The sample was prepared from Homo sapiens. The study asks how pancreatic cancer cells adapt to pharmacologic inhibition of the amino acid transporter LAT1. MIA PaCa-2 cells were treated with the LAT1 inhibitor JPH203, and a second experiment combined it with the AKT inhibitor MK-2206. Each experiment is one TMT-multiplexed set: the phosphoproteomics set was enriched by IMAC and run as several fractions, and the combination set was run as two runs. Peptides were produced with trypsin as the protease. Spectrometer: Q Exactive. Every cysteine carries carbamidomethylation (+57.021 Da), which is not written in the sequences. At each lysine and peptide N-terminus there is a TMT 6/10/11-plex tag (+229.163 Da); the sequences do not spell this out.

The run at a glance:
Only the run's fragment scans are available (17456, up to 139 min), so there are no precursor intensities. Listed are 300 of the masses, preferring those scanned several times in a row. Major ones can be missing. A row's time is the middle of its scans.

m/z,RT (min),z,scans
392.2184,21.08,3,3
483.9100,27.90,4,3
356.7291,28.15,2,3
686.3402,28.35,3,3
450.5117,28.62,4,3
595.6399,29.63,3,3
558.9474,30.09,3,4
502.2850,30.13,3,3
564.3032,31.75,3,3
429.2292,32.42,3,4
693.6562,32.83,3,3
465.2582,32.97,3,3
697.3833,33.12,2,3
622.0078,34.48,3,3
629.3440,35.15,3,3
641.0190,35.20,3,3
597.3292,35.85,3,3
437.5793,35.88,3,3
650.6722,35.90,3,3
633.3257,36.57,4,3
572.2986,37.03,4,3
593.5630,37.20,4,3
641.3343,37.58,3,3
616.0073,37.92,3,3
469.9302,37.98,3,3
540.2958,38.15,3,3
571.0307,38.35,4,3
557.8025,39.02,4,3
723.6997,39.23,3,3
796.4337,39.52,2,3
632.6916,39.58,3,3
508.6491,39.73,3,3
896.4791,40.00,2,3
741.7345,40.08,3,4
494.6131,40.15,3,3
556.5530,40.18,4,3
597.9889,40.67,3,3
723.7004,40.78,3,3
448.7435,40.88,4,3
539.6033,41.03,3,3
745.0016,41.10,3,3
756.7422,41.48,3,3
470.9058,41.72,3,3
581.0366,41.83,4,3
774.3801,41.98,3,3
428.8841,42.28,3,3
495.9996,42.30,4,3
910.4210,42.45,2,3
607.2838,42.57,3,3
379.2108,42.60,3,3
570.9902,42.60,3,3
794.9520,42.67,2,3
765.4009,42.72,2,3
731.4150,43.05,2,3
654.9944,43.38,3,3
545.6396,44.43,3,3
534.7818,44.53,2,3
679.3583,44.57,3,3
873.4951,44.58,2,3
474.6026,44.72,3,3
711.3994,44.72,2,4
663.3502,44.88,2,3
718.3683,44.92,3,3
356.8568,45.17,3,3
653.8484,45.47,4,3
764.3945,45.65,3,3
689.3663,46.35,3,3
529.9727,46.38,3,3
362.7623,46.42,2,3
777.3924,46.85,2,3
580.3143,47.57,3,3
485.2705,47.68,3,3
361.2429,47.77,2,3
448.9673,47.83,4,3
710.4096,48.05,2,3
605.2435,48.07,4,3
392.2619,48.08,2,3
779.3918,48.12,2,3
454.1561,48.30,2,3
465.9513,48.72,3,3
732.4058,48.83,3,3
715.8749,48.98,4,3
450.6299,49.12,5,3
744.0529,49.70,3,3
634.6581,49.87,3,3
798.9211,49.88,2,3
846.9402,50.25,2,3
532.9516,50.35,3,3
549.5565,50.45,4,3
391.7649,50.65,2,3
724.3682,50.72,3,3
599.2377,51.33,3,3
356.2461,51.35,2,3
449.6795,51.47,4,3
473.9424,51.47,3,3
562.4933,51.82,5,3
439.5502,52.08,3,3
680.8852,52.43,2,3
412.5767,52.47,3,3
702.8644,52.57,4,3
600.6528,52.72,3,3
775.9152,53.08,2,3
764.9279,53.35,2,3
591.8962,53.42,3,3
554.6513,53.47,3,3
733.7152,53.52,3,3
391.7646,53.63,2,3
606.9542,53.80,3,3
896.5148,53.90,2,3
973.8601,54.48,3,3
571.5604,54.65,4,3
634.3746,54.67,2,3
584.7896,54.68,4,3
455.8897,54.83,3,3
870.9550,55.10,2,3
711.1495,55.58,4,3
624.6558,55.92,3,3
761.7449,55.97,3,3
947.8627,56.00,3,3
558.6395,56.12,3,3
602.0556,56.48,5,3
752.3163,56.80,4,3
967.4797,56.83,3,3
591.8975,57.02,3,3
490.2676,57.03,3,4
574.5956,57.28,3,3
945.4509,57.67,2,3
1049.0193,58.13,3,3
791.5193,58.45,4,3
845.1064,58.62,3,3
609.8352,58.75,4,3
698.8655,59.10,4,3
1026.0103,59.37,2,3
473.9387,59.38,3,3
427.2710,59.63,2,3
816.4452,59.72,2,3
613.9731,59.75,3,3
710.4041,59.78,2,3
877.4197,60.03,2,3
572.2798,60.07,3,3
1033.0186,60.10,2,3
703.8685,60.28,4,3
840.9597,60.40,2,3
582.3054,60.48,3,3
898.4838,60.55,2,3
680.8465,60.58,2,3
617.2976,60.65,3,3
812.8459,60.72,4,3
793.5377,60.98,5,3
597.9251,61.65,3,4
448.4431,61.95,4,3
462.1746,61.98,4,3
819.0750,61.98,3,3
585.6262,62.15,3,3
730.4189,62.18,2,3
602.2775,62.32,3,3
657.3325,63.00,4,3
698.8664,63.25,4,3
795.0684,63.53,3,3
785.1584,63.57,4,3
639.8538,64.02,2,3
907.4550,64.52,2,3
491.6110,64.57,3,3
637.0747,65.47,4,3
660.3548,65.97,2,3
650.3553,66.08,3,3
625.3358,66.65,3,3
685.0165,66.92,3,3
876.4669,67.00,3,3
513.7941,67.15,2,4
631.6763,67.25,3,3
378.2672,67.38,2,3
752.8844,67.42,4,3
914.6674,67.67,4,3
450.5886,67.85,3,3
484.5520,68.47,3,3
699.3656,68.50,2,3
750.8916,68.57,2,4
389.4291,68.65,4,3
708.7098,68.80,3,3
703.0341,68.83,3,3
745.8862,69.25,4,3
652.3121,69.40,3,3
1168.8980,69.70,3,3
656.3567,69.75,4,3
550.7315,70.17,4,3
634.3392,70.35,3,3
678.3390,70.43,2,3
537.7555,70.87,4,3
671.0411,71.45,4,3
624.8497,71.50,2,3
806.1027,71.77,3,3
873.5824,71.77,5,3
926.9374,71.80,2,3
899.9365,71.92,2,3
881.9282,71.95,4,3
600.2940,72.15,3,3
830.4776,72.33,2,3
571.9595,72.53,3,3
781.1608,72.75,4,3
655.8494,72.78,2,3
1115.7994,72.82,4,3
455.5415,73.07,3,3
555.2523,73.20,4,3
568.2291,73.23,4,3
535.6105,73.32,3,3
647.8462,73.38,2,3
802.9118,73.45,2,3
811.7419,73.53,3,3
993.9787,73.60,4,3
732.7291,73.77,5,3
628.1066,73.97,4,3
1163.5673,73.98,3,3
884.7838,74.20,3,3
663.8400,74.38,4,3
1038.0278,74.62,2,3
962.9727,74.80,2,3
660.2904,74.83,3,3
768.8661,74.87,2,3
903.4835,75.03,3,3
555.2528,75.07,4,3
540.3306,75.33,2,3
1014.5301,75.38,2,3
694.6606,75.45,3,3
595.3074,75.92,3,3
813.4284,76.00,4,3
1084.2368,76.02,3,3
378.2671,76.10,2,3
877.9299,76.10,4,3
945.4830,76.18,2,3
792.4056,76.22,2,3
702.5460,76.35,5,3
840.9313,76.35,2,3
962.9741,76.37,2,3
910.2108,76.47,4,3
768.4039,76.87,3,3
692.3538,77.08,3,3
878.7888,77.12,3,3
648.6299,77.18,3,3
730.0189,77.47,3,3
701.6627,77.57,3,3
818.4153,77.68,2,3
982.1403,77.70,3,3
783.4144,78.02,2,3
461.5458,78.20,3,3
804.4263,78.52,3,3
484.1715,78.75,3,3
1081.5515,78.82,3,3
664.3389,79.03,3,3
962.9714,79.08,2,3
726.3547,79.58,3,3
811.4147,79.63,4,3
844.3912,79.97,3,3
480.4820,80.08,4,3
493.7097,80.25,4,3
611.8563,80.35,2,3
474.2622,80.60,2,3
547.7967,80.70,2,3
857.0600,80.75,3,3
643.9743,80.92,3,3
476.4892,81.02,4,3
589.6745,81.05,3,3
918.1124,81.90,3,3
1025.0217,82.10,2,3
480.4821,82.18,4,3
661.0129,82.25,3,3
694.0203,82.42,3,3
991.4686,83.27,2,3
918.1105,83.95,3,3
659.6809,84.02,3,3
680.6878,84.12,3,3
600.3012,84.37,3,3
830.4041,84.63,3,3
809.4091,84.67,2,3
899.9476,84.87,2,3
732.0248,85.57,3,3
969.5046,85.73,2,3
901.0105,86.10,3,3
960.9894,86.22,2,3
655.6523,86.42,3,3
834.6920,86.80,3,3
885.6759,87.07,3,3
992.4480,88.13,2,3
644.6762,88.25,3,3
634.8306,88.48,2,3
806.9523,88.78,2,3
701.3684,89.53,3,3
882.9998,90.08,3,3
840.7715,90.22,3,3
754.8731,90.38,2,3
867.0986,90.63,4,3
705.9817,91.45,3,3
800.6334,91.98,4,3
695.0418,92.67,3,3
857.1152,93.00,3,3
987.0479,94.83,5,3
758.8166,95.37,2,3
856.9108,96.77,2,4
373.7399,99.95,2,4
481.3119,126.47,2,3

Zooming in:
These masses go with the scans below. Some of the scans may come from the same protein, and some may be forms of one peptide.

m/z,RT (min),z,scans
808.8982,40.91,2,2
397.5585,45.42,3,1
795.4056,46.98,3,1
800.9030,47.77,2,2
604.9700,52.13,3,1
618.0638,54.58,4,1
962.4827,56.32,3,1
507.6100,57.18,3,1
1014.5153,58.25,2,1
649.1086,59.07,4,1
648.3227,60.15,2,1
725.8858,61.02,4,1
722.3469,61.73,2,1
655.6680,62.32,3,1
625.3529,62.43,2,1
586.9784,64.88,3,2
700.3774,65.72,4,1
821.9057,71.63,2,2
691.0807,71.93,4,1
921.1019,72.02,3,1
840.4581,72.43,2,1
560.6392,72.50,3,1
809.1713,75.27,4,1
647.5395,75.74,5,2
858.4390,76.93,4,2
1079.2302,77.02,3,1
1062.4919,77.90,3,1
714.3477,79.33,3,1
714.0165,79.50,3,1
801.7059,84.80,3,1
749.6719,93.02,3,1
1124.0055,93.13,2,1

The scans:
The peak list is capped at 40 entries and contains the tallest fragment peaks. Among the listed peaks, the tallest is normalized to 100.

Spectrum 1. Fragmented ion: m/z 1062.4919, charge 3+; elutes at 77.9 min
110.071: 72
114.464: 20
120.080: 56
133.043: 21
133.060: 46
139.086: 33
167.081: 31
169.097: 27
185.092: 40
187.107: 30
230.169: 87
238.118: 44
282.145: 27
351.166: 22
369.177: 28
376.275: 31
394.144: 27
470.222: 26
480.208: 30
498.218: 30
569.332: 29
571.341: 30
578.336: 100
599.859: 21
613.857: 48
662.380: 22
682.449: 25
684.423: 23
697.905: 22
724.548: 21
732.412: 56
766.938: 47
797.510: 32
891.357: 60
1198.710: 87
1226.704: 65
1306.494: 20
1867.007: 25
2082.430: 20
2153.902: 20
Fragment matches: b10^2 (578.336); a11 (1198.710); whole tag (230.169); b11 (1226.704); immonium F (120.080); b14-H3PO4^2 (732.412); b11^2 (613.857); y1 (133.060); int PPSSE (498.218); b10-H2O^2 (569.332); int SSPP (369.177); int FMD (394.144); int SPP (282.145); b4-NH3 (682.449); b13^2 (697.905); b12^2 (662.380); immonium C(cam) (133.043)
Assignment: RLLSPAGSSGAPAS[+79.9663]PACSSPPSSEFMDVN [50%]; another sequence or form [50%]
From: Ubiquitin carboxyl-terminal hydrolase 11 (USP11, P51784), if the peptide is right

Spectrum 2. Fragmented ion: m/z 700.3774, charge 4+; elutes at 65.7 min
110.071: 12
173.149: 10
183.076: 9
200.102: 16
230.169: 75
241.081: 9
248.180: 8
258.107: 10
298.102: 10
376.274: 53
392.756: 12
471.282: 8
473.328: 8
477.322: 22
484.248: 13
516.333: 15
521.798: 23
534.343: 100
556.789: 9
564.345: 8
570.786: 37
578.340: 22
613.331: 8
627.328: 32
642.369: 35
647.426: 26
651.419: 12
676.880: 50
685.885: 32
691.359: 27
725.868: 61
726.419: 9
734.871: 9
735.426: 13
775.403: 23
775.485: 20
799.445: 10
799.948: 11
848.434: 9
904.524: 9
Fragment matches: y3 (534.343); whole tag (230.169); b8-H2O^2 (725.868); y1 (376.274); b5^2 (570.786); b7-H3PO4^2 (642.369); b6^2 (627.328); b8-H3PO4^2 (685.885); b7^2 (691.359); y4 (647.426); b9-H2O^2 (775.403); b5-H3PO4^2 (521.798); y2 (477.322); b6-H3PO4^2 (578.340); y6 (775.485); int QA (200.102); y3-H2O (516.333); b9-H3PO4^2 (735.426); b3-H3PO4^2 (392.756); b10-H3PO4^2 13C (799.948); b10-H3PO4^2 (799.445); int QE (258.107); b10^2 (848.434); b8^2 (734.871); y7 (904.524)
Assignment: KQS[+79.9663]EELQSVQAQEGALGTK [99%]
From: Centromere protein O (CENPO, Q9BU64)

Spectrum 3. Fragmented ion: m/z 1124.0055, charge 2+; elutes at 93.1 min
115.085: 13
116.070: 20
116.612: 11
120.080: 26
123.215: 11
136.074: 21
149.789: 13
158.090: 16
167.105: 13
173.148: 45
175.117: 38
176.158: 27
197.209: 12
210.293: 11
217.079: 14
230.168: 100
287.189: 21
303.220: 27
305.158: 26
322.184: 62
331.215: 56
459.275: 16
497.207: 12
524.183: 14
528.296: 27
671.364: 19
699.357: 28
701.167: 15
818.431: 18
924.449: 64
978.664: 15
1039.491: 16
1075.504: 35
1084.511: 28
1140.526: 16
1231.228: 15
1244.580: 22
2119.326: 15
Fragment matches: whole tag (230.168); y8 (924.449); y2 (322.184); b1 (331.215); y1 (175.117); b5-H3PO4 (699.357); a1 (303.220); b3-H3PO4 (528.296); y2-NH3 (305.158); immonium F (120.080); immonium Y (136.074); b2 (459.275); y10 (1140.526); y1-NH3 (158.090); int TD (217.079)
Assignment: TQS[+79.9663]GNFYTDTLGMAEFR [99%]
From: Liprin-beta-2 (PPFIBP2, Q8ND30)

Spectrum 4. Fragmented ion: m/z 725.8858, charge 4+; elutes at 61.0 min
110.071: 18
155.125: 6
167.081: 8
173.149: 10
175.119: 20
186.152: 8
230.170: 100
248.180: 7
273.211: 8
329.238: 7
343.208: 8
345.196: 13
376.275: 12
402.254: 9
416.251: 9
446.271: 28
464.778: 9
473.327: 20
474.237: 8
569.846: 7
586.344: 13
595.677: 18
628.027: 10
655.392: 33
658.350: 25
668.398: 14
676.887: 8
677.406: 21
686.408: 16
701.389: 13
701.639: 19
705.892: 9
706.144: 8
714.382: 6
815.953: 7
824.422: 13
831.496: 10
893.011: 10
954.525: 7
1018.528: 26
Fragment matches: whole tag (230.170); y4 (446.271); y10-H3PO4 (1018.528); y6 (658.350); y1 (175.119); parent-H3PO4^4 13C (701.639); b9^3 (595.677); parent-H3PO4^4 (701.389); y8-H3PO4 (824.422); b1 (345.196); b3 (831.496); b10^3 (628.027); b9^2 (893.011); b3^2 (416.251); b4^2 (464.778); b2 (474.237); b6^2 (569.846); int PPLCEK (954.525); b8^2 (714.382)
Assignment: DEKPPLCEKPPPS[+79.9663]PDITGR [99%]
From: Centrosomal protein of 89 kDa (CEP89, Q96ST8)

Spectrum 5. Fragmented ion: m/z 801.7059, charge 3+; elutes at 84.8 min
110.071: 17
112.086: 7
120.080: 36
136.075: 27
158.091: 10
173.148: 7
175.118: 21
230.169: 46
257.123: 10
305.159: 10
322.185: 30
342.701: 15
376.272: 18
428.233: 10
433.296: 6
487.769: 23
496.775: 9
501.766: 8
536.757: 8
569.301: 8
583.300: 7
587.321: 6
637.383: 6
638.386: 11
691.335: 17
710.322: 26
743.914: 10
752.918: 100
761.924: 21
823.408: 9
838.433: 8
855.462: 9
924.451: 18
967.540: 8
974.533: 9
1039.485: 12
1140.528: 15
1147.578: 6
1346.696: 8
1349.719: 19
Compared with scan 3, this peptide measures about 156.10 Da heavier. Shared peaks include scan 3's y1, y2, y8 and y10.
Fragment matches: whole tag (230.169); immonium F (120.080); y2 (322.185); immonium Y (136.075); y6 (710.322); y1 (175.118); y8 (924.451); b10-H3PO4^2 (691.335); b4-H3PO4^2 (342.701); y10 (1140.528); y9 (1039.485); b6-H3PO4^2 (428.233); y2-NH3 (305.159); y1-NH3 (158.091); b6-H3PO4 (855.462); y7 (823.408); b7-H3PO4^2 (501.766); immonium R-NH3 (112.086); b8-H3PO4^2 (583.300)
Assignment: RTQS[+79.9663]GNFYTDTLGMAEFR [80%]; RT[+79.9663]QSGNFYTDTLGMAEFR [20%]
From: Liprin-beta-2 (PPFIBP2, Q8ND30)

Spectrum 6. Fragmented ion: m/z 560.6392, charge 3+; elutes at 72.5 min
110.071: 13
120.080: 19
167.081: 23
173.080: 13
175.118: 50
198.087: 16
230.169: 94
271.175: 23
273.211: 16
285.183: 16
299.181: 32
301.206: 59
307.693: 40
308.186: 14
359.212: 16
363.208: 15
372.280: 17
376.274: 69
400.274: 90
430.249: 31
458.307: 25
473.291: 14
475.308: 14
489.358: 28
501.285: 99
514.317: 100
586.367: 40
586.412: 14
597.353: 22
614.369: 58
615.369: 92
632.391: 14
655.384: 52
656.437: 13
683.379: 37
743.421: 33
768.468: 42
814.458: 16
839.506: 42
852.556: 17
Fragment matches: b3 (514.317); whole tag (230.169); b4 (615.369); b2 (400.274); b1 (301.206); y7-H3PO4 (655.384); y1 (175.118); y9-H3PO4 (839.506); y8-H3PO4 (768.468); y6 (586.367); b5 (743.421); y4 (458.307); y2-NH3 (271.175); b4-H2O (597.353); a2 (372.280); a1 (273.211); b6 (814.458)
Assignment: AVNTQALS[+79.9663]GAGILR [99%]
From: Sorting nexin-2 (SNX2, O60749)

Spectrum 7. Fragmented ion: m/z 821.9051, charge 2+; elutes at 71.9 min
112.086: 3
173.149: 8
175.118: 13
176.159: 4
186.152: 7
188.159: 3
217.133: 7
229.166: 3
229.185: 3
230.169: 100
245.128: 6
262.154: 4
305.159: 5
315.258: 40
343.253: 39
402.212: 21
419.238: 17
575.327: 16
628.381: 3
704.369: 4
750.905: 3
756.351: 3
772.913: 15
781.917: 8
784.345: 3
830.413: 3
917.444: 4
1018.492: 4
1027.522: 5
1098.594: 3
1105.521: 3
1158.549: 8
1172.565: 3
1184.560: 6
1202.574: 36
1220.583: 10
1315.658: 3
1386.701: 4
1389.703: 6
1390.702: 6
Fragment matches: whole tag (230.169); a1 (315.258); b1 (343.253); y12-H3PO4 (1202.574); y3-NH3 (402.212); y3 (419.238); y5 (575.327); parent-H3PO4^2 (772.913); y1 (175.118); int PF-CO (217.133); int PF (245.128); y2-NH3 (305.159); b9-H3PO4 (1027.522); y9-H3PO4 (917.444); y10-H3PO4 (1018.492); y6 (704.369); b4 (628.381); y11-H3PO4 (1105.521); y8-H3PO4 (830.413); immonium R-NH3 (112.086)
Assignment: LPSTSGS[+79.9663]EGVPFR [50%]; LPSTS[+79.9663]GSEGVPFR [45%]
From: Ephrin type-A receptor 2 (EPHA2, P29317)

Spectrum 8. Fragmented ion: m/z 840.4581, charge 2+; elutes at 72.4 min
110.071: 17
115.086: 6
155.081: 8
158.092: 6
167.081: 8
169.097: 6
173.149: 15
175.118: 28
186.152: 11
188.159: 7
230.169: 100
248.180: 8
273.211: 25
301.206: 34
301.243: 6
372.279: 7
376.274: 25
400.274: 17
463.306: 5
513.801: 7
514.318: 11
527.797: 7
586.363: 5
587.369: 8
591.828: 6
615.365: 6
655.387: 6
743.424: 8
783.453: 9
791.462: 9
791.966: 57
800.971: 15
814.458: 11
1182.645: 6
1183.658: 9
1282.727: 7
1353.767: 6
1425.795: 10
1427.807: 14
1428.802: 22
The same neutral mass as scan 6, in a different charge state and at about the same time. Shared peaks include that scan's b1, b2, b3, b4, b5, b6, y1 and y6.
Fragment matches: whole tag (230.169); b1 (301.206); y1 (175.118); a1 (273.211); b2 (400.274); b6 (814.458); b3 (514.318); y12-H3PO4 13C (1183.658); parent-H3PO4^2 (791.462); b5 (743.424); a4 (587.369); a2 (372.279); y12-H3PO4 (1182.645); y12-H3PO4^2 (591.828); y1-NH3 (158.092); b4 (615.365); y7-H3PO4 (655.387); y6 (586.363)
Assignment: AVNTQALS[+79.9663]GAGILR [99%]
From: Sorting nexin-2 (SNX2, O60749)

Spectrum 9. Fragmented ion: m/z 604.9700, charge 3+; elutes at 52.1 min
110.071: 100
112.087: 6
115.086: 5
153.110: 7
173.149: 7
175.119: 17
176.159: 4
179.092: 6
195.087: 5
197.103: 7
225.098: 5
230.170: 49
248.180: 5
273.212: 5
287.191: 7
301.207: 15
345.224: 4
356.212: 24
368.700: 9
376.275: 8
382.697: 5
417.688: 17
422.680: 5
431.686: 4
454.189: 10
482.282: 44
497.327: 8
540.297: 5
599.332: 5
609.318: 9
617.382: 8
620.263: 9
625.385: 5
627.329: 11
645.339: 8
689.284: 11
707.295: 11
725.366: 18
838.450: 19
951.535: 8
Fragment matches: immonium H (110.071); whole tag (230.170); y4 (482.282); b2-H3PO4 (356.212); y8 (838.450); y7 (725.366); y1 (175.119); b5-H2O (707.295); b5-H3PO4 (627.329); b2 (454.189); b4-H2O (620.263); y9 (951.535); int SH-CO (197.103); b1 (287.191); immonium R-NH3 (112.087); int HG (195.087); b6-H2O^2 (422.680); b4-H3PO4 (540.297); b6-H3PO4^2 (382.697); int SH (225.098); b6^2 (431.686); y3 (345.224)
Assignment: GS[+79.9663]PSSHLLGADHGLR [99%]
From: Pre-mRNA-processing factor 40 homolog B (PRPF40B, Q6NWY9)

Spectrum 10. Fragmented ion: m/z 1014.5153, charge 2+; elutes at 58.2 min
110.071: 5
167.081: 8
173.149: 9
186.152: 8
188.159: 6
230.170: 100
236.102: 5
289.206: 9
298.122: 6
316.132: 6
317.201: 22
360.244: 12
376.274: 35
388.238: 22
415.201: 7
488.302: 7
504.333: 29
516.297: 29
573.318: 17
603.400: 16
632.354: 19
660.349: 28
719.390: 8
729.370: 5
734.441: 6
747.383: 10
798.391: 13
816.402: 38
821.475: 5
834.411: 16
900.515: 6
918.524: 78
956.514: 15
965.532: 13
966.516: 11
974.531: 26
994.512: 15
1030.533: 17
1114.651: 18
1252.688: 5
Fragment matches: whole tag (230.170); y6 (918.524); b7-H3PO4 (816.402); y1 (376.274); y2 (504.333); b3 (516.297); b5 (660.349); b2 (388.238); b1 (317.201); a5 (632.354); y8 (1114.651); b4 (573.318); y3 (603.400); parent-H3PO4^2 (965.532); a2 (360.244); b6 (747.383); a1 (289.206); a6 (719.390); a3 (488.302); int VPSM (415.201); int PSM-H2O (298.122); y4 (734.441); y6-H2O (900.515); int PSM (316.132); b6-H2O (729.370); y5 (821.475)
Assignment: SAQGSSS[+79.9663]PVPSMVQK [98%]
From: Nuclear pore complex protein Nup214 (NUP214, P35658)

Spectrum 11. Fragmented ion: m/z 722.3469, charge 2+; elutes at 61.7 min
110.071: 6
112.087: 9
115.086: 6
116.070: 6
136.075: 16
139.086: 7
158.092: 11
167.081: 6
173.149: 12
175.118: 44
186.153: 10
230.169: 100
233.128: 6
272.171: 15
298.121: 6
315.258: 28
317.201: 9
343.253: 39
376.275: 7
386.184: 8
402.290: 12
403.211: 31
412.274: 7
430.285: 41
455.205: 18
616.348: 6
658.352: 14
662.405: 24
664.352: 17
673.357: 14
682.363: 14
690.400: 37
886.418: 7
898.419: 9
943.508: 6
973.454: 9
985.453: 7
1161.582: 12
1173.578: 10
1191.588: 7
Fragment matches: whole tag (230.169); y1 (175.118); b2 (430.285); b1 (343.253); b4 (690.400); y3 (403.211); a1 (315.258); a4 (662.405); immonium Y (136.075); parent-H3PO4^2 (673.357); a2 (402.290); y1-NH3 (158.092); immonium R-NH3 (112.087); y3-NH3 (386.184); b2-H2O (412.274); b7-H3PO4 (943.508)
Assignment: LSPYPSS[+79.9663]PMR [80%]; LSPYPS[+79.9663]SPMR [15%]
From: WD repeat-containing protein 47 (WDR47, O94967)

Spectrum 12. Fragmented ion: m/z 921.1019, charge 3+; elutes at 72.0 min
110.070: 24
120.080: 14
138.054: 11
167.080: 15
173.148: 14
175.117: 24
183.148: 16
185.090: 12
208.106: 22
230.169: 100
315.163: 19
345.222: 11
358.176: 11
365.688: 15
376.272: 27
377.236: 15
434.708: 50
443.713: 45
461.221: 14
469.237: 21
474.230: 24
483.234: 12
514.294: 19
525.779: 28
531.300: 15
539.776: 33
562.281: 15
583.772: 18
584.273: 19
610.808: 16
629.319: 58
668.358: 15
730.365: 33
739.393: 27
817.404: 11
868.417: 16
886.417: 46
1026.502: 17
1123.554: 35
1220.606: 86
Fragment matches: whole tag (230.169); y11 (1220.606); b3 (629.319); b6-H3PO4 (886.417); b6-H3PO4^2 (443.713); y10 (1123.554); b4 (730.365); y6 (739.393); y1 (175.117); immonium H (110.070); b3^2 (315.163); b2 (514.294); y9 (1026.502); y11^2 (610.808); b4^2 (365.688); int PS-H2O (167.080); y4 (531.300); y5 (668.358); b1 (377.236); y10^2 (562.281); immonium F (120.080); int PS (185.090); b5 (817.404); int PLM[+15.9949] (358.176); y3 (345.222)
Assignment: FHDTSS[+79.9663]PLM[+15.9949]VTPPSAEAHWAVR [95%]
From: Epidermal growth factor receptor substrate 15-like 1 (EPS15L1, Q9UBC2)

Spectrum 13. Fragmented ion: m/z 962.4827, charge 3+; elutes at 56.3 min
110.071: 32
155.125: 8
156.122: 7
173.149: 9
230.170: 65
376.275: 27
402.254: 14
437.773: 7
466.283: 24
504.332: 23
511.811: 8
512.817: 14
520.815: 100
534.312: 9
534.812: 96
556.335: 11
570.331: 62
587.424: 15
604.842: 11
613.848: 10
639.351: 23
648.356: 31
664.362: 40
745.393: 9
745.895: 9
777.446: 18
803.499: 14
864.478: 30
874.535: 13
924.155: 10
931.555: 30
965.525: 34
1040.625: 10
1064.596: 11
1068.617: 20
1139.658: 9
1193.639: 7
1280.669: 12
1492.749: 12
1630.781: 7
Fragment matches: b6^2 (534.812); whole tag (230.170); b7^2 (570.331); y3 (664.362); y6 (965.525); immonium H (110.071); b9-H3PO4^2 (648.356); b5 (931.555); y5 (864.478); y1 (376.275); b5^2 (466.283); y2 (504.332); b6 (1068.617); y4 (777.446); b1 (587.424); b3 (803.499); b3^2 (402.254); b4 (874.535); y9 (1280.669); y11 (1492.749); b8-H2O^2 (604.842); y7 (1064.596); b8^2 (613.848); a6 (1040.625); b7 (1139.658); b4^2 (437.773); y8 (1193.639)
Assignment: KSEAGHASS[+79.9663]PDSEVTSLCQK [90%]; KSEAGHAS[+79.9663]SPDSEVTSLCQK [5%]
From: Zinc finger CCHC domain-containing protein 8 (ZCCHC8, Q6NZY4)

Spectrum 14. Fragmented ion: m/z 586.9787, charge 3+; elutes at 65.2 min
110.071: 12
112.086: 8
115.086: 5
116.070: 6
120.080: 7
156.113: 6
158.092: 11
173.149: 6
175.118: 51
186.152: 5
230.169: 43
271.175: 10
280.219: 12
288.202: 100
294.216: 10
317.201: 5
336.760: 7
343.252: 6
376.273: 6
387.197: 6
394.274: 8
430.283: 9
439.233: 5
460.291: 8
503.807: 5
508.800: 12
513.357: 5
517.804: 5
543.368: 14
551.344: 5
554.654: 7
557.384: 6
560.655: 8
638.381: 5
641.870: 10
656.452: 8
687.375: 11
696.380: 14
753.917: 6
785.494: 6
Fragment matches: y2 (288.202); y1 (175.118); whole tag (230.169); b5-H3PO4^2 (508.800); b8-H3PO4^2 (687.375); y1-NH3 (158.092); b1^2 (294.216); y2-NH3 (271.175); b3^2 (394.274); immonium R-NH3 (112.086)
Assignment: KLSCS[+79.9663]LEDLR [95%]
From: Liprin-beta-2 (PPFIBP2, Q8ND30)

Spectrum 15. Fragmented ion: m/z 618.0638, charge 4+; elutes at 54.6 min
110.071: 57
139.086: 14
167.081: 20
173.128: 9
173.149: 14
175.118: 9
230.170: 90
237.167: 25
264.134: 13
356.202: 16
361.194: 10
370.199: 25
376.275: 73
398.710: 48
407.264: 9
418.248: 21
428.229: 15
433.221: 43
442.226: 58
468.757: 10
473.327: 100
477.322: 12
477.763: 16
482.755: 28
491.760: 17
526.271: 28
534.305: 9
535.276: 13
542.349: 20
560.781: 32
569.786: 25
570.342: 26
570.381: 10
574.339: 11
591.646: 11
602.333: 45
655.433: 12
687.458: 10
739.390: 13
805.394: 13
Fragment matches: y2 (473.327); whole tag (230.170); y1 (376.275); b7^2 (442.226); immonium H (110.071); b6^2 (398.710); b4 (602.333); b7-H2O^2 (433.221); b8-H2O^2 (482.755); b9-H2O^2 (526.271); y2^2 (237.167); b10-H2O^2 (569.786); b5^2 (370.199); b2 (418.248); y3-H3PO4 (542.349); b8^2 (491.760); b5 (739.390); b9^2 (535.276); y4-H3PO4 (655.433); a4 (574.339); b5-H2O^2 (361.194)
Assignment: STPSHGSVSSLNSTGSLS[+79.9663]PK picked at isotope +1 [90%]
From: Epidermal growth factor receptor substrate 15-like 1 (EPS15L1, Q9UBC2)

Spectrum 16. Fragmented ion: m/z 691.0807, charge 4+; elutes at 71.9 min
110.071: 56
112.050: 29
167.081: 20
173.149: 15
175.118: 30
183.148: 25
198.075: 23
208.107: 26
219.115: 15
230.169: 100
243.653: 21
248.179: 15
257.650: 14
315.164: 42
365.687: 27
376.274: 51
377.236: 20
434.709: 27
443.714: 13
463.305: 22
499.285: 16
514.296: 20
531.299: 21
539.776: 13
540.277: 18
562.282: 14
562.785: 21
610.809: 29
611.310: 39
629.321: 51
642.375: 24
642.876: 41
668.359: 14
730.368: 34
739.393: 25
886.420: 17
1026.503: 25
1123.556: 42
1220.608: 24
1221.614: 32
Same neutral mass as scan 12, at another charge and at about the same time. Recurring here: scan 12's y4, y5, y6, y9, y10, y10^2, y11 and y11^2.
Fragment matches: whole tag (230.169); immonium H (110.071); b3 (629.321); b3^2 (315.164); y10 (1123.556); b3-H2O (611.310); b4 (730.368); y11 13C (1221.614); y1 (175.118); y11^2 (610.809); b4^2 (365.687); y9 (1026.503); y6 (739.393); y11 (1220.608); y4 (531.299); b2 (514.296); b1 (377.236); b6-H3PO4 (886.420); y10^2 (562.282); b2^2 (257.650); y5 (668.359); b6-H3PO4^2 (443.714)
Assignment: FHDTSS[+79.9663]PLM[+15.9949]VTPPSAEAHWAVR [75%]; FHDTS[+79.9663]SPLM[+15.9949]VTPPSAEAHWAVR [20%]
From: Epidermal growth factor receptor substrate 15-like 1 (EPS15L1, Q9UBC2)

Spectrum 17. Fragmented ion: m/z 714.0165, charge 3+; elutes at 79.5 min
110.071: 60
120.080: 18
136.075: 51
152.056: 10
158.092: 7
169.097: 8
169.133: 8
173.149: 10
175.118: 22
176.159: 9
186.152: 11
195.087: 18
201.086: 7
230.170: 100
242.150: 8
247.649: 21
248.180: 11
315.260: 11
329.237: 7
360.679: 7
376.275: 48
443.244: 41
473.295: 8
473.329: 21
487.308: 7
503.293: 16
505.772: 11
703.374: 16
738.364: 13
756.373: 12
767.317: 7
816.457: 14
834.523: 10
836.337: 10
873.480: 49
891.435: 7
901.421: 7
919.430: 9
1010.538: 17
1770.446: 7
Fragment matches: whole tag (230.170); immonium H (110.071); immonium Y (136.075); y8 (873.480); b3-H3PO4 (443.244); y1 (175.118); int HG (195.087); y9 (1010.538); y6 (703.374); y4 (503.293); y7 (816.457); b6-H3PO4 (756.373); y9^2 (505.772); b6-H2O (836.337); b7-H3PO4 (919.430); int QL (242.150); y1-NH3 (158.092); b5 (767.317); int AE (201.086)
Assignment: GSS[+79.9663]PESYIHGIAESQLR [80%]; GS[+79.9663]SPESYIHGIAESQLR [15%]
From: Dedicator of cytokinesis protein 11 (DOCK11, Q5JSL3)

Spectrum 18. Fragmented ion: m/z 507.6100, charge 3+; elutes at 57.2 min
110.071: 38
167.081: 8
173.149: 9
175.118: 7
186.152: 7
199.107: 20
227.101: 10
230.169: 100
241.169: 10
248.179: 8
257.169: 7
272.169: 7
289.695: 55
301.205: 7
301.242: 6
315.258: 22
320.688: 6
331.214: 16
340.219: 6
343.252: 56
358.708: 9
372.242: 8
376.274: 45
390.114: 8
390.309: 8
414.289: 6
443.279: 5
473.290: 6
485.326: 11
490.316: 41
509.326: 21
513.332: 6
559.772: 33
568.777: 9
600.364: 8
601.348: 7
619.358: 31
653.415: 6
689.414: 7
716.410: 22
Fragment matches: whole tag (230.169); b1 (343.252); y1 (376.274); y2 (490.316); y3 (619.358); a1 (315.258); y4 (716.410); b3-H3PO4 (509.326); y4^2 (358.708); y3-H2O (601.348); y2-NH3 (473.290)
Assignment: LPS[+79.9663]PTPENK [85%]; LPSPT[+79.9663]PENK [15%]
From: Disabled homolog 2-interacting protein (DAB2IP, Q5VWQ8)

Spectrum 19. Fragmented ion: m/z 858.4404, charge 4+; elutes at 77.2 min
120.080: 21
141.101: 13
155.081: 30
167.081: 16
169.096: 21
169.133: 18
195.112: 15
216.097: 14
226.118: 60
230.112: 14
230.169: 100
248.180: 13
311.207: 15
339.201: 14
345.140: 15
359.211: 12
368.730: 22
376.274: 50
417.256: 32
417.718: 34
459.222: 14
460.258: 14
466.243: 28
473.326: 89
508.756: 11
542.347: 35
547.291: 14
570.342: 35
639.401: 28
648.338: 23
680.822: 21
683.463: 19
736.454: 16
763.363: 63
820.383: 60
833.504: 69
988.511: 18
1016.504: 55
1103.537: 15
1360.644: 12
Fragment matches: none
Assignment: not identified

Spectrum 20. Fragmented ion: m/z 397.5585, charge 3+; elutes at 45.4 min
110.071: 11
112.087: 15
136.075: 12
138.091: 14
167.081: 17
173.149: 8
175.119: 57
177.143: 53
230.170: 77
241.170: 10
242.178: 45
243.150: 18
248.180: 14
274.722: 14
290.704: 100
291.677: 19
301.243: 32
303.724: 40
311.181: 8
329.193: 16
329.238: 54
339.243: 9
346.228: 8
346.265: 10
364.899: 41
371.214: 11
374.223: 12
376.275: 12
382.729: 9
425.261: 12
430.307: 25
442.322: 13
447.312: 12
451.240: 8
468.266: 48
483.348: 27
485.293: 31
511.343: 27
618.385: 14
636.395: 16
Fragment matches: whole tag (230.170); y1 (175.119); b1 (329.238); y4-NH3 (468.266); parent-H3PO4^3 (364.899); a1 (301.243); y4 (485.293); b3-H3PO4 (511.343); y5^2 (291.677); y4^2 (243.150); immonium R-NH3 (112.087); b2 (442.322); y3-NH3 (371.214); y7-H3PO4^2 (382.729); int PGR (311.181)
Assignment: VLS[+79.9663]PPGRR [99%]
From: Thioredoxin reductase 3 (TXNRD3, Q86VQ6)

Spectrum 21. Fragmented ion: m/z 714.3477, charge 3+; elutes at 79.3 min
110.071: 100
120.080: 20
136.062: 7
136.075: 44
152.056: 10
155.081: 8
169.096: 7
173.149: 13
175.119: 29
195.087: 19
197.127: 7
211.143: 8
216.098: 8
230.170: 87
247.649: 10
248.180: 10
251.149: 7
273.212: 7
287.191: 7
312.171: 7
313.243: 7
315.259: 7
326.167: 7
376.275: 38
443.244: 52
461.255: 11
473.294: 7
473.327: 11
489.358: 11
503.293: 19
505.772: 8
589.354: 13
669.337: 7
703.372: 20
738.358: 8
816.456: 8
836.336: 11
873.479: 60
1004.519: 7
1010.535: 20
Fragment matches: immonium H (110.071); whole tag (230.170); y8 (873.479); b3-H3PO4 (443.244); immonium Y (136.075); y1 (175.119); y6 (703.372); y9 (1010.535); y4 (503.293); int HG (195.087); b6-H2O (836.336); y9^2 (505.772); y7 (816.456); int SQ (216.098); b1 (287.191); int IH (251.149); b5-H3PO4 (669.337)
Assignment: GSS[+79.9663]PESYIHGIAESQLR picked at isotope +1 [75%]; GS[+79.9663]SPESYIHGIAESQLR picked at isotope +1 [15%]; GSSPES[+79.9663]YIHGIAESQLR picked at isotope +1 [5%]
From: Dedicator of cytokinesis protein 11 (DOCK11, Q5JSL3)

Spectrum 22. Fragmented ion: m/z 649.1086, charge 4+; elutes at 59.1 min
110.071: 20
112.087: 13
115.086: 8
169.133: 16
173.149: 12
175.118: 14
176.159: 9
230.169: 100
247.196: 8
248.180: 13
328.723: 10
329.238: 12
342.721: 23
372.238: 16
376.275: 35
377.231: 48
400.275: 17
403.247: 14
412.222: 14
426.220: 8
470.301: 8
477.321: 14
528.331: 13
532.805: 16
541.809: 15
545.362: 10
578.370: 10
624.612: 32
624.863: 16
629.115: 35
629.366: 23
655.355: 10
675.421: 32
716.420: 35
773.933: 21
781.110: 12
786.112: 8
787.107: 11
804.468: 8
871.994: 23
Fragment matches: whole tag (230.169); b5-H3PO4^2 (377.231); y11^2 (716.420); y1 (376.275); parent-H3PO4^4 (624.612); y4 (675.421); y14^2 (871.994); b4^2 (342.721); y12^2 (773.933); b2 (400.275); b8-H3PO4^2 (532.805); parent-H3PO4^4 13C (624.863); y2 (477.321); b3 (528.331); immonium R-NH3 (112.087); b1 (329.238); b11-H3PO4^2 (655.355); y3 (578.370); y5 (804.468); b5^2 (426.220)
Assignment: VAQRS[+79.9663]PVDSGTILREPTTK [99%]
From: Centromere protein F (CENPF, P49454)

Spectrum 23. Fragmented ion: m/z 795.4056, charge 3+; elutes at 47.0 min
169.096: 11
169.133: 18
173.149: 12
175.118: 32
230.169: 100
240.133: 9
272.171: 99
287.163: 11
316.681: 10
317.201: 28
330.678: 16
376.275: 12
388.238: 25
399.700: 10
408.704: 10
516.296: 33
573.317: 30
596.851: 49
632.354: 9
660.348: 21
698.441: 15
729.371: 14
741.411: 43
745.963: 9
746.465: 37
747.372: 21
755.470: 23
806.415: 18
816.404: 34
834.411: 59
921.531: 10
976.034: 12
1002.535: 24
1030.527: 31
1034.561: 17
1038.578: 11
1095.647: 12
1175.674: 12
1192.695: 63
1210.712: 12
Compared with scan 10, this peptide measures about 356.18 Da heavier. The peaks in common include that scan's b1, b2, b3, b4 and b5.
Fragment matches: whole tag (230.169); y2 (272.171); b7 (834.411); b7-H2O (816.404); b3 (516.296); y1 (175.118); b9 (1030.527); b4 (573.317); b1 (317.201); b2 (388.238); a9 (1002.535); b5 (660.348); a7 (806.415); b6-H2O (729.371); a5 (632.354)
Assignment: SAQGSSSPVPSM[+15.9949]VQKS[+79.9663]PR [95%]
From: Nuclear pore complex protein Nup214 (NUP214, P35658)

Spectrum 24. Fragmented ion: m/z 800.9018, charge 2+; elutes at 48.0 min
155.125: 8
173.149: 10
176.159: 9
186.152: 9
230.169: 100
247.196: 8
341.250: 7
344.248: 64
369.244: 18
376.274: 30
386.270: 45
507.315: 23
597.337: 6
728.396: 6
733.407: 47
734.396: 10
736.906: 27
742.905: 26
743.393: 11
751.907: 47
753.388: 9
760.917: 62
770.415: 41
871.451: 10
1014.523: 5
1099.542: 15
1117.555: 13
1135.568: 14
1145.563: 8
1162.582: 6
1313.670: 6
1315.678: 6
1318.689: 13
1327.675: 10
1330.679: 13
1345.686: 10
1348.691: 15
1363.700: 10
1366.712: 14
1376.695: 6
Fragment matches: whole tag (230.169); y4 (733.407); parent-H3PO4^2 (751.907); b1 (386.270); b5-H3PO4 (770.415); y1 (376.274); y2 (507.315); y8-H3PO4 (1117.555); b3-NH3 (597.337)
Assignment: RPMSS[+79.9663]PEMK [90%]; RPMS[+79.9663]SPEMK [10%]
From: Host cell factor 1 (HCFC1, P51610)

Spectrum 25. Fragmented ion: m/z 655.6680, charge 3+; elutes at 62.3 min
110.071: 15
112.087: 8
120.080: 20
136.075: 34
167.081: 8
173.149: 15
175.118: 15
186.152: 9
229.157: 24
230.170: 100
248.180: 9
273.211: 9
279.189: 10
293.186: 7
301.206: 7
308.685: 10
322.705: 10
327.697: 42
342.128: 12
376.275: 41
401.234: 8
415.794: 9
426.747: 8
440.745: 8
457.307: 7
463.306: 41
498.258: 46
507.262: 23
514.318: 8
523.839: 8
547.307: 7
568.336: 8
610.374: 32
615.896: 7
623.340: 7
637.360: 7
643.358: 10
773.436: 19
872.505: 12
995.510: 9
Fragment matches: whole tag (230.170); b7-H3PO4^2 (498.258); b4-H3PO4^2 (327.697); y1 (376.275); y2 (463.306); immonium Y (136.075); y3 (610.374); b2^2 (229.157); immonium F (120.080); y4 (773.436); int PED (342.128); y5 (872.505); b7-H3PO4 (995.510); a1 (273.211); b3-NH3 (568.336); immonium R-NH3 (112.087); b6-H3PO4^2 (440.745); b2 (457.307); b1 (301.206); b3^2 (293.186)
Assignment: ARQS[+79.9663]PEDVYFSK [99%]
From: Ephrin type-A receptor 2 (EPHA2, P29317)

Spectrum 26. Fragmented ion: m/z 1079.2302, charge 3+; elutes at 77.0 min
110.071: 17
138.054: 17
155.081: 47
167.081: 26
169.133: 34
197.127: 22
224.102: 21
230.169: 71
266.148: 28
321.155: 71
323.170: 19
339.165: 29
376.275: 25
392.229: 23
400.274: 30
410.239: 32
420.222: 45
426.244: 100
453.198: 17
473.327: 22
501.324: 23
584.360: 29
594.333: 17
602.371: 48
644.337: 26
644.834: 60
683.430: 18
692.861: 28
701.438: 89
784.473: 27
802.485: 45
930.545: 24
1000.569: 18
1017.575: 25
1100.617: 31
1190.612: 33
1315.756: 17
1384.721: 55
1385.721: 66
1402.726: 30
Fragment matches: y4 (426.244); b5 (701.438); whole tag (230.169); y13-H3PO4 13C (1385.721); y12-H3PO4^2 13C (644.834); y13-H3PO4 (1384.721); b4 (602.371); int PG (155.081); b6 (802.485); int PV-CO (169.133); y11-H3PO4 (1190.612); b9-H2O (1100.617); b2 (400.274); int PGPS (339.165); b4-H2O (584.360); y13-H3PO4^2 (692.861); b6-H2O (784.473); y12-H3PO4^2 (644.337); b8 (1017.575); b7 (930.545); b3 (501.324); a3 (473.327); int PV (197.127); b5-H2O (683.430); y6-H3PO4 (594.333); int PPEE (453.198)
Assignment: AVTTVTQSTPVPGPSVPPPEELQVS[+79.9663]PGPR picked at isotope +2 [90%]
From: Host cell factor 1 (HCFC1, P51610)

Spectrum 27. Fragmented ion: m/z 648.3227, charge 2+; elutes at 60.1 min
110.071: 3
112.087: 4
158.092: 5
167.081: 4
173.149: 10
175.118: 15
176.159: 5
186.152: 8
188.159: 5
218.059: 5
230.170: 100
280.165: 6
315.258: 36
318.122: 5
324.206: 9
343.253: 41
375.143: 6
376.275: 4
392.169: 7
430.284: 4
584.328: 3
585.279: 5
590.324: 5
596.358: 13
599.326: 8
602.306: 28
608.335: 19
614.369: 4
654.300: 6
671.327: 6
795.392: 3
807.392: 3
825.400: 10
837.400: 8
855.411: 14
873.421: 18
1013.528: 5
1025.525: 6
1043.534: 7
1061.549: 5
Fragment matches: whole tag (230.170); b1 (343.253); a1 (315.258); y5 (602.306); y1 (175.118); y8-H3PO4 (855.411); b4-H3PO4 (596.358); parent-H3PO4^2 (599.326); y3 (392.169); y3-NH3 (375.143); y6-H3PO4 (671.327); y1-NH3 (158.092); int GC (218.059); y5-NH3 (585.279); y2-NH3 (318.122); immonium R-NH3 (112.087)
Assignment: LPSS[+79.9663]PLGCR [95%]
From: Holliday junction recognition protein (HJURP, Q8NCD3)

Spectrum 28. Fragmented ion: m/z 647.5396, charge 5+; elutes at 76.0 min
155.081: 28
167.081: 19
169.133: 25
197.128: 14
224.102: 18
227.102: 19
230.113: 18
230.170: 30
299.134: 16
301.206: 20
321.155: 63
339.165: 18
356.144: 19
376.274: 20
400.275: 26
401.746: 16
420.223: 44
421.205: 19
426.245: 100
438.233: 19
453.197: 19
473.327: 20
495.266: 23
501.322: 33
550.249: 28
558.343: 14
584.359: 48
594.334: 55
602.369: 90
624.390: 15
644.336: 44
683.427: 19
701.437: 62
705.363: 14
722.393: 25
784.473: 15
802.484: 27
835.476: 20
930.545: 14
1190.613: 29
Fragment matches: y4 (426.245); b4 (602.369); b5 (701.437); y6-H3PO4 (594.334); b4-H2O (584.359); y12-H3PO4^2 (644.336); b3 (501.322); whole tag (230.170); y11-H3PO4 (1190.613); int PPPEE (550.249); int PG (155.081); b6 (802.484); b2 (400.275); y7-H3PO4 (722.393); int PV-CO (169.133); y5-H3PO4 (495.266); y8-H3PO4 (835.476); a3 (473.327); b1 (301.206); int PGPSV (438.233); b5-H2O (683.427); int PPEE (453.197); int PE (227.102); int PEE (356.144); int PPPE (421.205); int TQ (230.113); int PGPS (339.165); b6-H2O (784.473); int PV (197.128); b7 (930.545)
Assignment: AVTTVTQSTPVPGPSVPPPEELQVS[+79.9663]PGPR [99%]
From: Host cell factor 1 (HCFC1, P51610)

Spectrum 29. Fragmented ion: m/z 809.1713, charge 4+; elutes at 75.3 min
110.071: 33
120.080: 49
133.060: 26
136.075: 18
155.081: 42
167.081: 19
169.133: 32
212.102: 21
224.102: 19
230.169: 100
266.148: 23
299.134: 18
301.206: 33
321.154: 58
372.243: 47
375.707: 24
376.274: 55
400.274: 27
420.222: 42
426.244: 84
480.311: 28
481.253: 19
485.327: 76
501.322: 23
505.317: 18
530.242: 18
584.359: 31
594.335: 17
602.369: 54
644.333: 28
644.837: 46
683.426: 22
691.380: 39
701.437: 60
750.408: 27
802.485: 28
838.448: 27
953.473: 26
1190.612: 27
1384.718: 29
Same neutral mass as scan 28, at another charge. Shared peaks include scan 28's b1, b2, b3, b4, b5, b6 and y4.
Fragment matches: whole tag (230.169); y4 (426.244); b5 (701.437); b4 (602.369); b1 (301.206); b4-H2O (584.359); y13-H3PO4 (1384.718); y12-H3PO4^2 (644.333); b6 (802.485); y11-H3PO4 (1190.612); b2 (400.274); b3 (501.322); b5-H2O (683.426); y6-H3PO4 (594.335)
Assignment: AVTTVTQSTPVPGPSVPPPEELQVS[+79.9663]PGPR [90%]
From: Host cell factor 1 (HCFC1, P51610)

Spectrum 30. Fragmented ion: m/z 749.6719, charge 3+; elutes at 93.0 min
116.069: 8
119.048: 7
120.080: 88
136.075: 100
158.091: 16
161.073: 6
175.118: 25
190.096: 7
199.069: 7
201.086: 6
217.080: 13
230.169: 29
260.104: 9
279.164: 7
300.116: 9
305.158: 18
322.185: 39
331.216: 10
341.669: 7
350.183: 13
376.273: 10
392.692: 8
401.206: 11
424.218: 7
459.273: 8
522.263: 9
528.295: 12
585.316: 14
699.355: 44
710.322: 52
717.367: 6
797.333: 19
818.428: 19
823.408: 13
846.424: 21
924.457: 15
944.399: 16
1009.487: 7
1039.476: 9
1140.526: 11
The same neutral mass as scan 3, in a different charge state and at about the same time. Shared peaks include scan 3's b1, b2, y1, y2, y8 and y10.
Fragment matches: immonium Y (136.075); immonium F (120.080); y6 (710.322); b5-H3PO4 (699.355); y2 (322.185); whole tag (230.169); y1 (175.118); b6-H3PO4 (846.424); b5 (797.333); y2-NH3 (305.158); y1-NH3 (158.091); b6 (944.399); y8 (924.457); b4-H3PO4 (585.316); y7 (823.408); int TD (217.080); b3-H3PO4 (528.295); y10 (1140.526); b1 (331.216); y4 (522.263); int GMA (260.104); y9 (1039.476); b2 (459.273); b7-H3PO4 (1009.487); int TD-H2O (199.069); int AE (201.086)
Assignment: TQS[+79.9663]GNFYTDTLGMAEFR [99%]
From: Liprin-beta-2 (PPFIBP2, Q8ND30)

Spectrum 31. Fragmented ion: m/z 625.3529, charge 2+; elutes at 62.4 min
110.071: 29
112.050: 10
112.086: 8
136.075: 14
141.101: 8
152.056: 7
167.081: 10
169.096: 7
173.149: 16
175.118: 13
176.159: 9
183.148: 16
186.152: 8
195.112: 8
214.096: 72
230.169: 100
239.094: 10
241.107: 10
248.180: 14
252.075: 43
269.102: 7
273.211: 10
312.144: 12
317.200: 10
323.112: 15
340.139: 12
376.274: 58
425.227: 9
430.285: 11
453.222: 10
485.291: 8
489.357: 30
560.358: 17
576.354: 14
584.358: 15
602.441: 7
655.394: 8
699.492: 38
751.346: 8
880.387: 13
Fragment matches: none
Assignment: not identified

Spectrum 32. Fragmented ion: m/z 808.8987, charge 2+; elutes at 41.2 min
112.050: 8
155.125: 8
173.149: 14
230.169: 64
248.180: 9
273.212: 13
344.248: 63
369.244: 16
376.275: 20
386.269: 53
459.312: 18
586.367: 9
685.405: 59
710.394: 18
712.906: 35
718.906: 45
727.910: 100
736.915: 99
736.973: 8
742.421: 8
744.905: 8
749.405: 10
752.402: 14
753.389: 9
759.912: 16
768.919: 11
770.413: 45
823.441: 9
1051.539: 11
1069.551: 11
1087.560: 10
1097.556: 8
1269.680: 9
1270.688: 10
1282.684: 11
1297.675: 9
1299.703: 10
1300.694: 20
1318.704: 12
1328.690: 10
Compared with scan 24, the neutral mass is about 15.99 Da heavier. Recurring here: scan 24's b1 and y1. Moved by the same mass: that scan's y4 to 749.405.
Fragment matches: whole tag (230.169); y4-CH4SO (685.405); b1 (386.269); b5-H3PO4 (770.413); y1 (376.275); y2-CH4SO (459.312); parent-H3PO4^2 (759.912); y4 (749.405); a3 (586.367)
Assignment: RPMSS[+79.9663]PEM[+15.9949]K [60%]; RPMS[+79.9663]SPEM[+15.9949]K [30%]
From: Host cell factor 1 (HCFC1, P51610)

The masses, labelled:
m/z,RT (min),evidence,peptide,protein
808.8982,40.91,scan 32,RPMSS[+79.9663]PEM[+15.9949]K (site uncertain),HCFC1
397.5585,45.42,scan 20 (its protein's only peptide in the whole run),VLS[+79.9663]PPGRR,TXNRD3 (rests on one peptide)
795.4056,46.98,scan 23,SAQGSSSPVPSM[+15.9949]VQKS[+79.9663]PR,NUP214
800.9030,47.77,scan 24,RPMSS[+79.9663]PEMK (site uncertain),HCFC1
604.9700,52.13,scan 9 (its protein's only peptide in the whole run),GS[+79.9663]PSSHLLGADHGLR,PRPF40B (rests on one peptide)
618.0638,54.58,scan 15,STPSHGSVSSLNSTGSLS[+79.9663]PK picked at isotope +1,EPS15L1
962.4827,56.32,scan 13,KSEAGHASS[+79.9663]PDSEVTSLCQK (site uncertain),ZCCHC8
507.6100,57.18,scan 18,LPS[+79.9663]PTPENK (site uncertain),DAB2IP
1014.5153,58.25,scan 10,SAQGSSS[+79.9663]PVPSMVQK,NUP214
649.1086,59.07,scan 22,VAQRS[+79.9663]PVDSGTILREPTTK,CENPF
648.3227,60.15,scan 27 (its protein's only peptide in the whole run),LPSS[+79.9663]PLGCR,HJURP (rests on one peptide)
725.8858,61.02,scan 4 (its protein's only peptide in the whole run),DEKPPLCEKPPPS[+79.9663]PDITGR,CEP89 (rests on one peptide)
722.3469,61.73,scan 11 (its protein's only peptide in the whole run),LSPYPSS[+79.9663]PMR (site uncertain),WDR47 (rests on one peptide)
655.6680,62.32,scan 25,ARQS[+79.9663]PEDVYFSK,EPHA2
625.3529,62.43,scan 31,not assigned,-
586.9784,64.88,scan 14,KLSCS[+79.9663]LEDLR,PPFIBP2
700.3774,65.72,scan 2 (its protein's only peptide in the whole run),KQS[+79.9663]EELQSVQAQEGALGTK,CENPO (rests on one peptide)
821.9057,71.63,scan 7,LPSTSGS[+79.9663]EGVPFR (site uncertain),EPHA2
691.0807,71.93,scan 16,FHDTSS[+79.9663]PLM[+15.9949]VTPPSAEAHWAVR (site uncertain),EPS15L1
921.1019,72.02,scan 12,FHDTSS[+79.9663]PLM[+15.9949]VTPPSAEAHWAVR,EPS15L1
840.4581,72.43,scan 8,AVNTQALS[+79.9663]GAGILR,SNX2
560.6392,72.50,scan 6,AVNTQALS[+79.9663]GAGILR,SNX2
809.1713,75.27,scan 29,AVTTVTQSTPVPGPSVPPPEELQVS[+79.9663]PGPR,HCFC1
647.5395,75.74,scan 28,AVTTVTQSTPVPGPSVPPPEELQVS[+79.9663]PGPR,HCFC1
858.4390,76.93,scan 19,not assigned,-
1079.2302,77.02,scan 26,AVTTVTQSTPVPGPSVPPPEELQVS[+79.9663]PGPR picked at isotope +2,HCFC1
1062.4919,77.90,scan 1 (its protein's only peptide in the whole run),RLLSPAGSSGAPAS[+79.9663]PACSSPPSSEFMDVN (uncertain),"USP11, if the peptide is right (rests on one peptide)"
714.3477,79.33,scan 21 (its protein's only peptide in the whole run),GSS[+79.9663]PESYIHGIAESQLR picked at isotope +1 (site uncertain),DOCK11 (rests on one peptide)
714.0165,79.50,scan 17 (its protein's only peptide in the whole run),GSS[+79.9663]PESYIHGIAESQLR (site uncertain),DOCK11 (rests on one peptide)
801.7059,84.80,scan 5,RTQS[+79.9663]GNFYTDTLGMAEFR (site uncertain),PPFIBP2
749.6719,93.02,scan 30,TQS[+79.9663]GNFYTDTLGMAEFR,PPFIBP2
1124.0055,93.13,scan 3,TQS[+79.9663]GNFYTDTLGMAEFR,PPFIBP2

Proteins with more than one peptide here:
- Scans 3, 5, 14 and 30: 3 peptides of Liprin-beta-2 (PPFIBP2, Q8ND30). These scans cover residues 383-392 and 509-526 of its 876 residues.
- Scans 7 and 25: 2 peptides of Ephrin type-A receptor 2 (EPHA2, P29317). These scans cover residues 567-578 and 895-907 of its 976 residues.
- Scans 10 and 23: 2 peptides of Nuclear pore complex protein Nup214 (NUP214, P35658). These scans cover residues 651-668 of its 2090 residues.
- Scans 12, 15 and 16: 2 peptides of Epidermal growth factor receptor substrate 15-like 1 (EPS15L1, Q9UBC2). These scans cover residues 103-124 and 238-257 of its 864 residues.
- Scans 24, 26, 28, 29 and 32: 2 peptides of Host cell factor 1 (HCFC1, P51610). These scans cover residues 1483-1511 and 2016-2024 of its 2035 residues.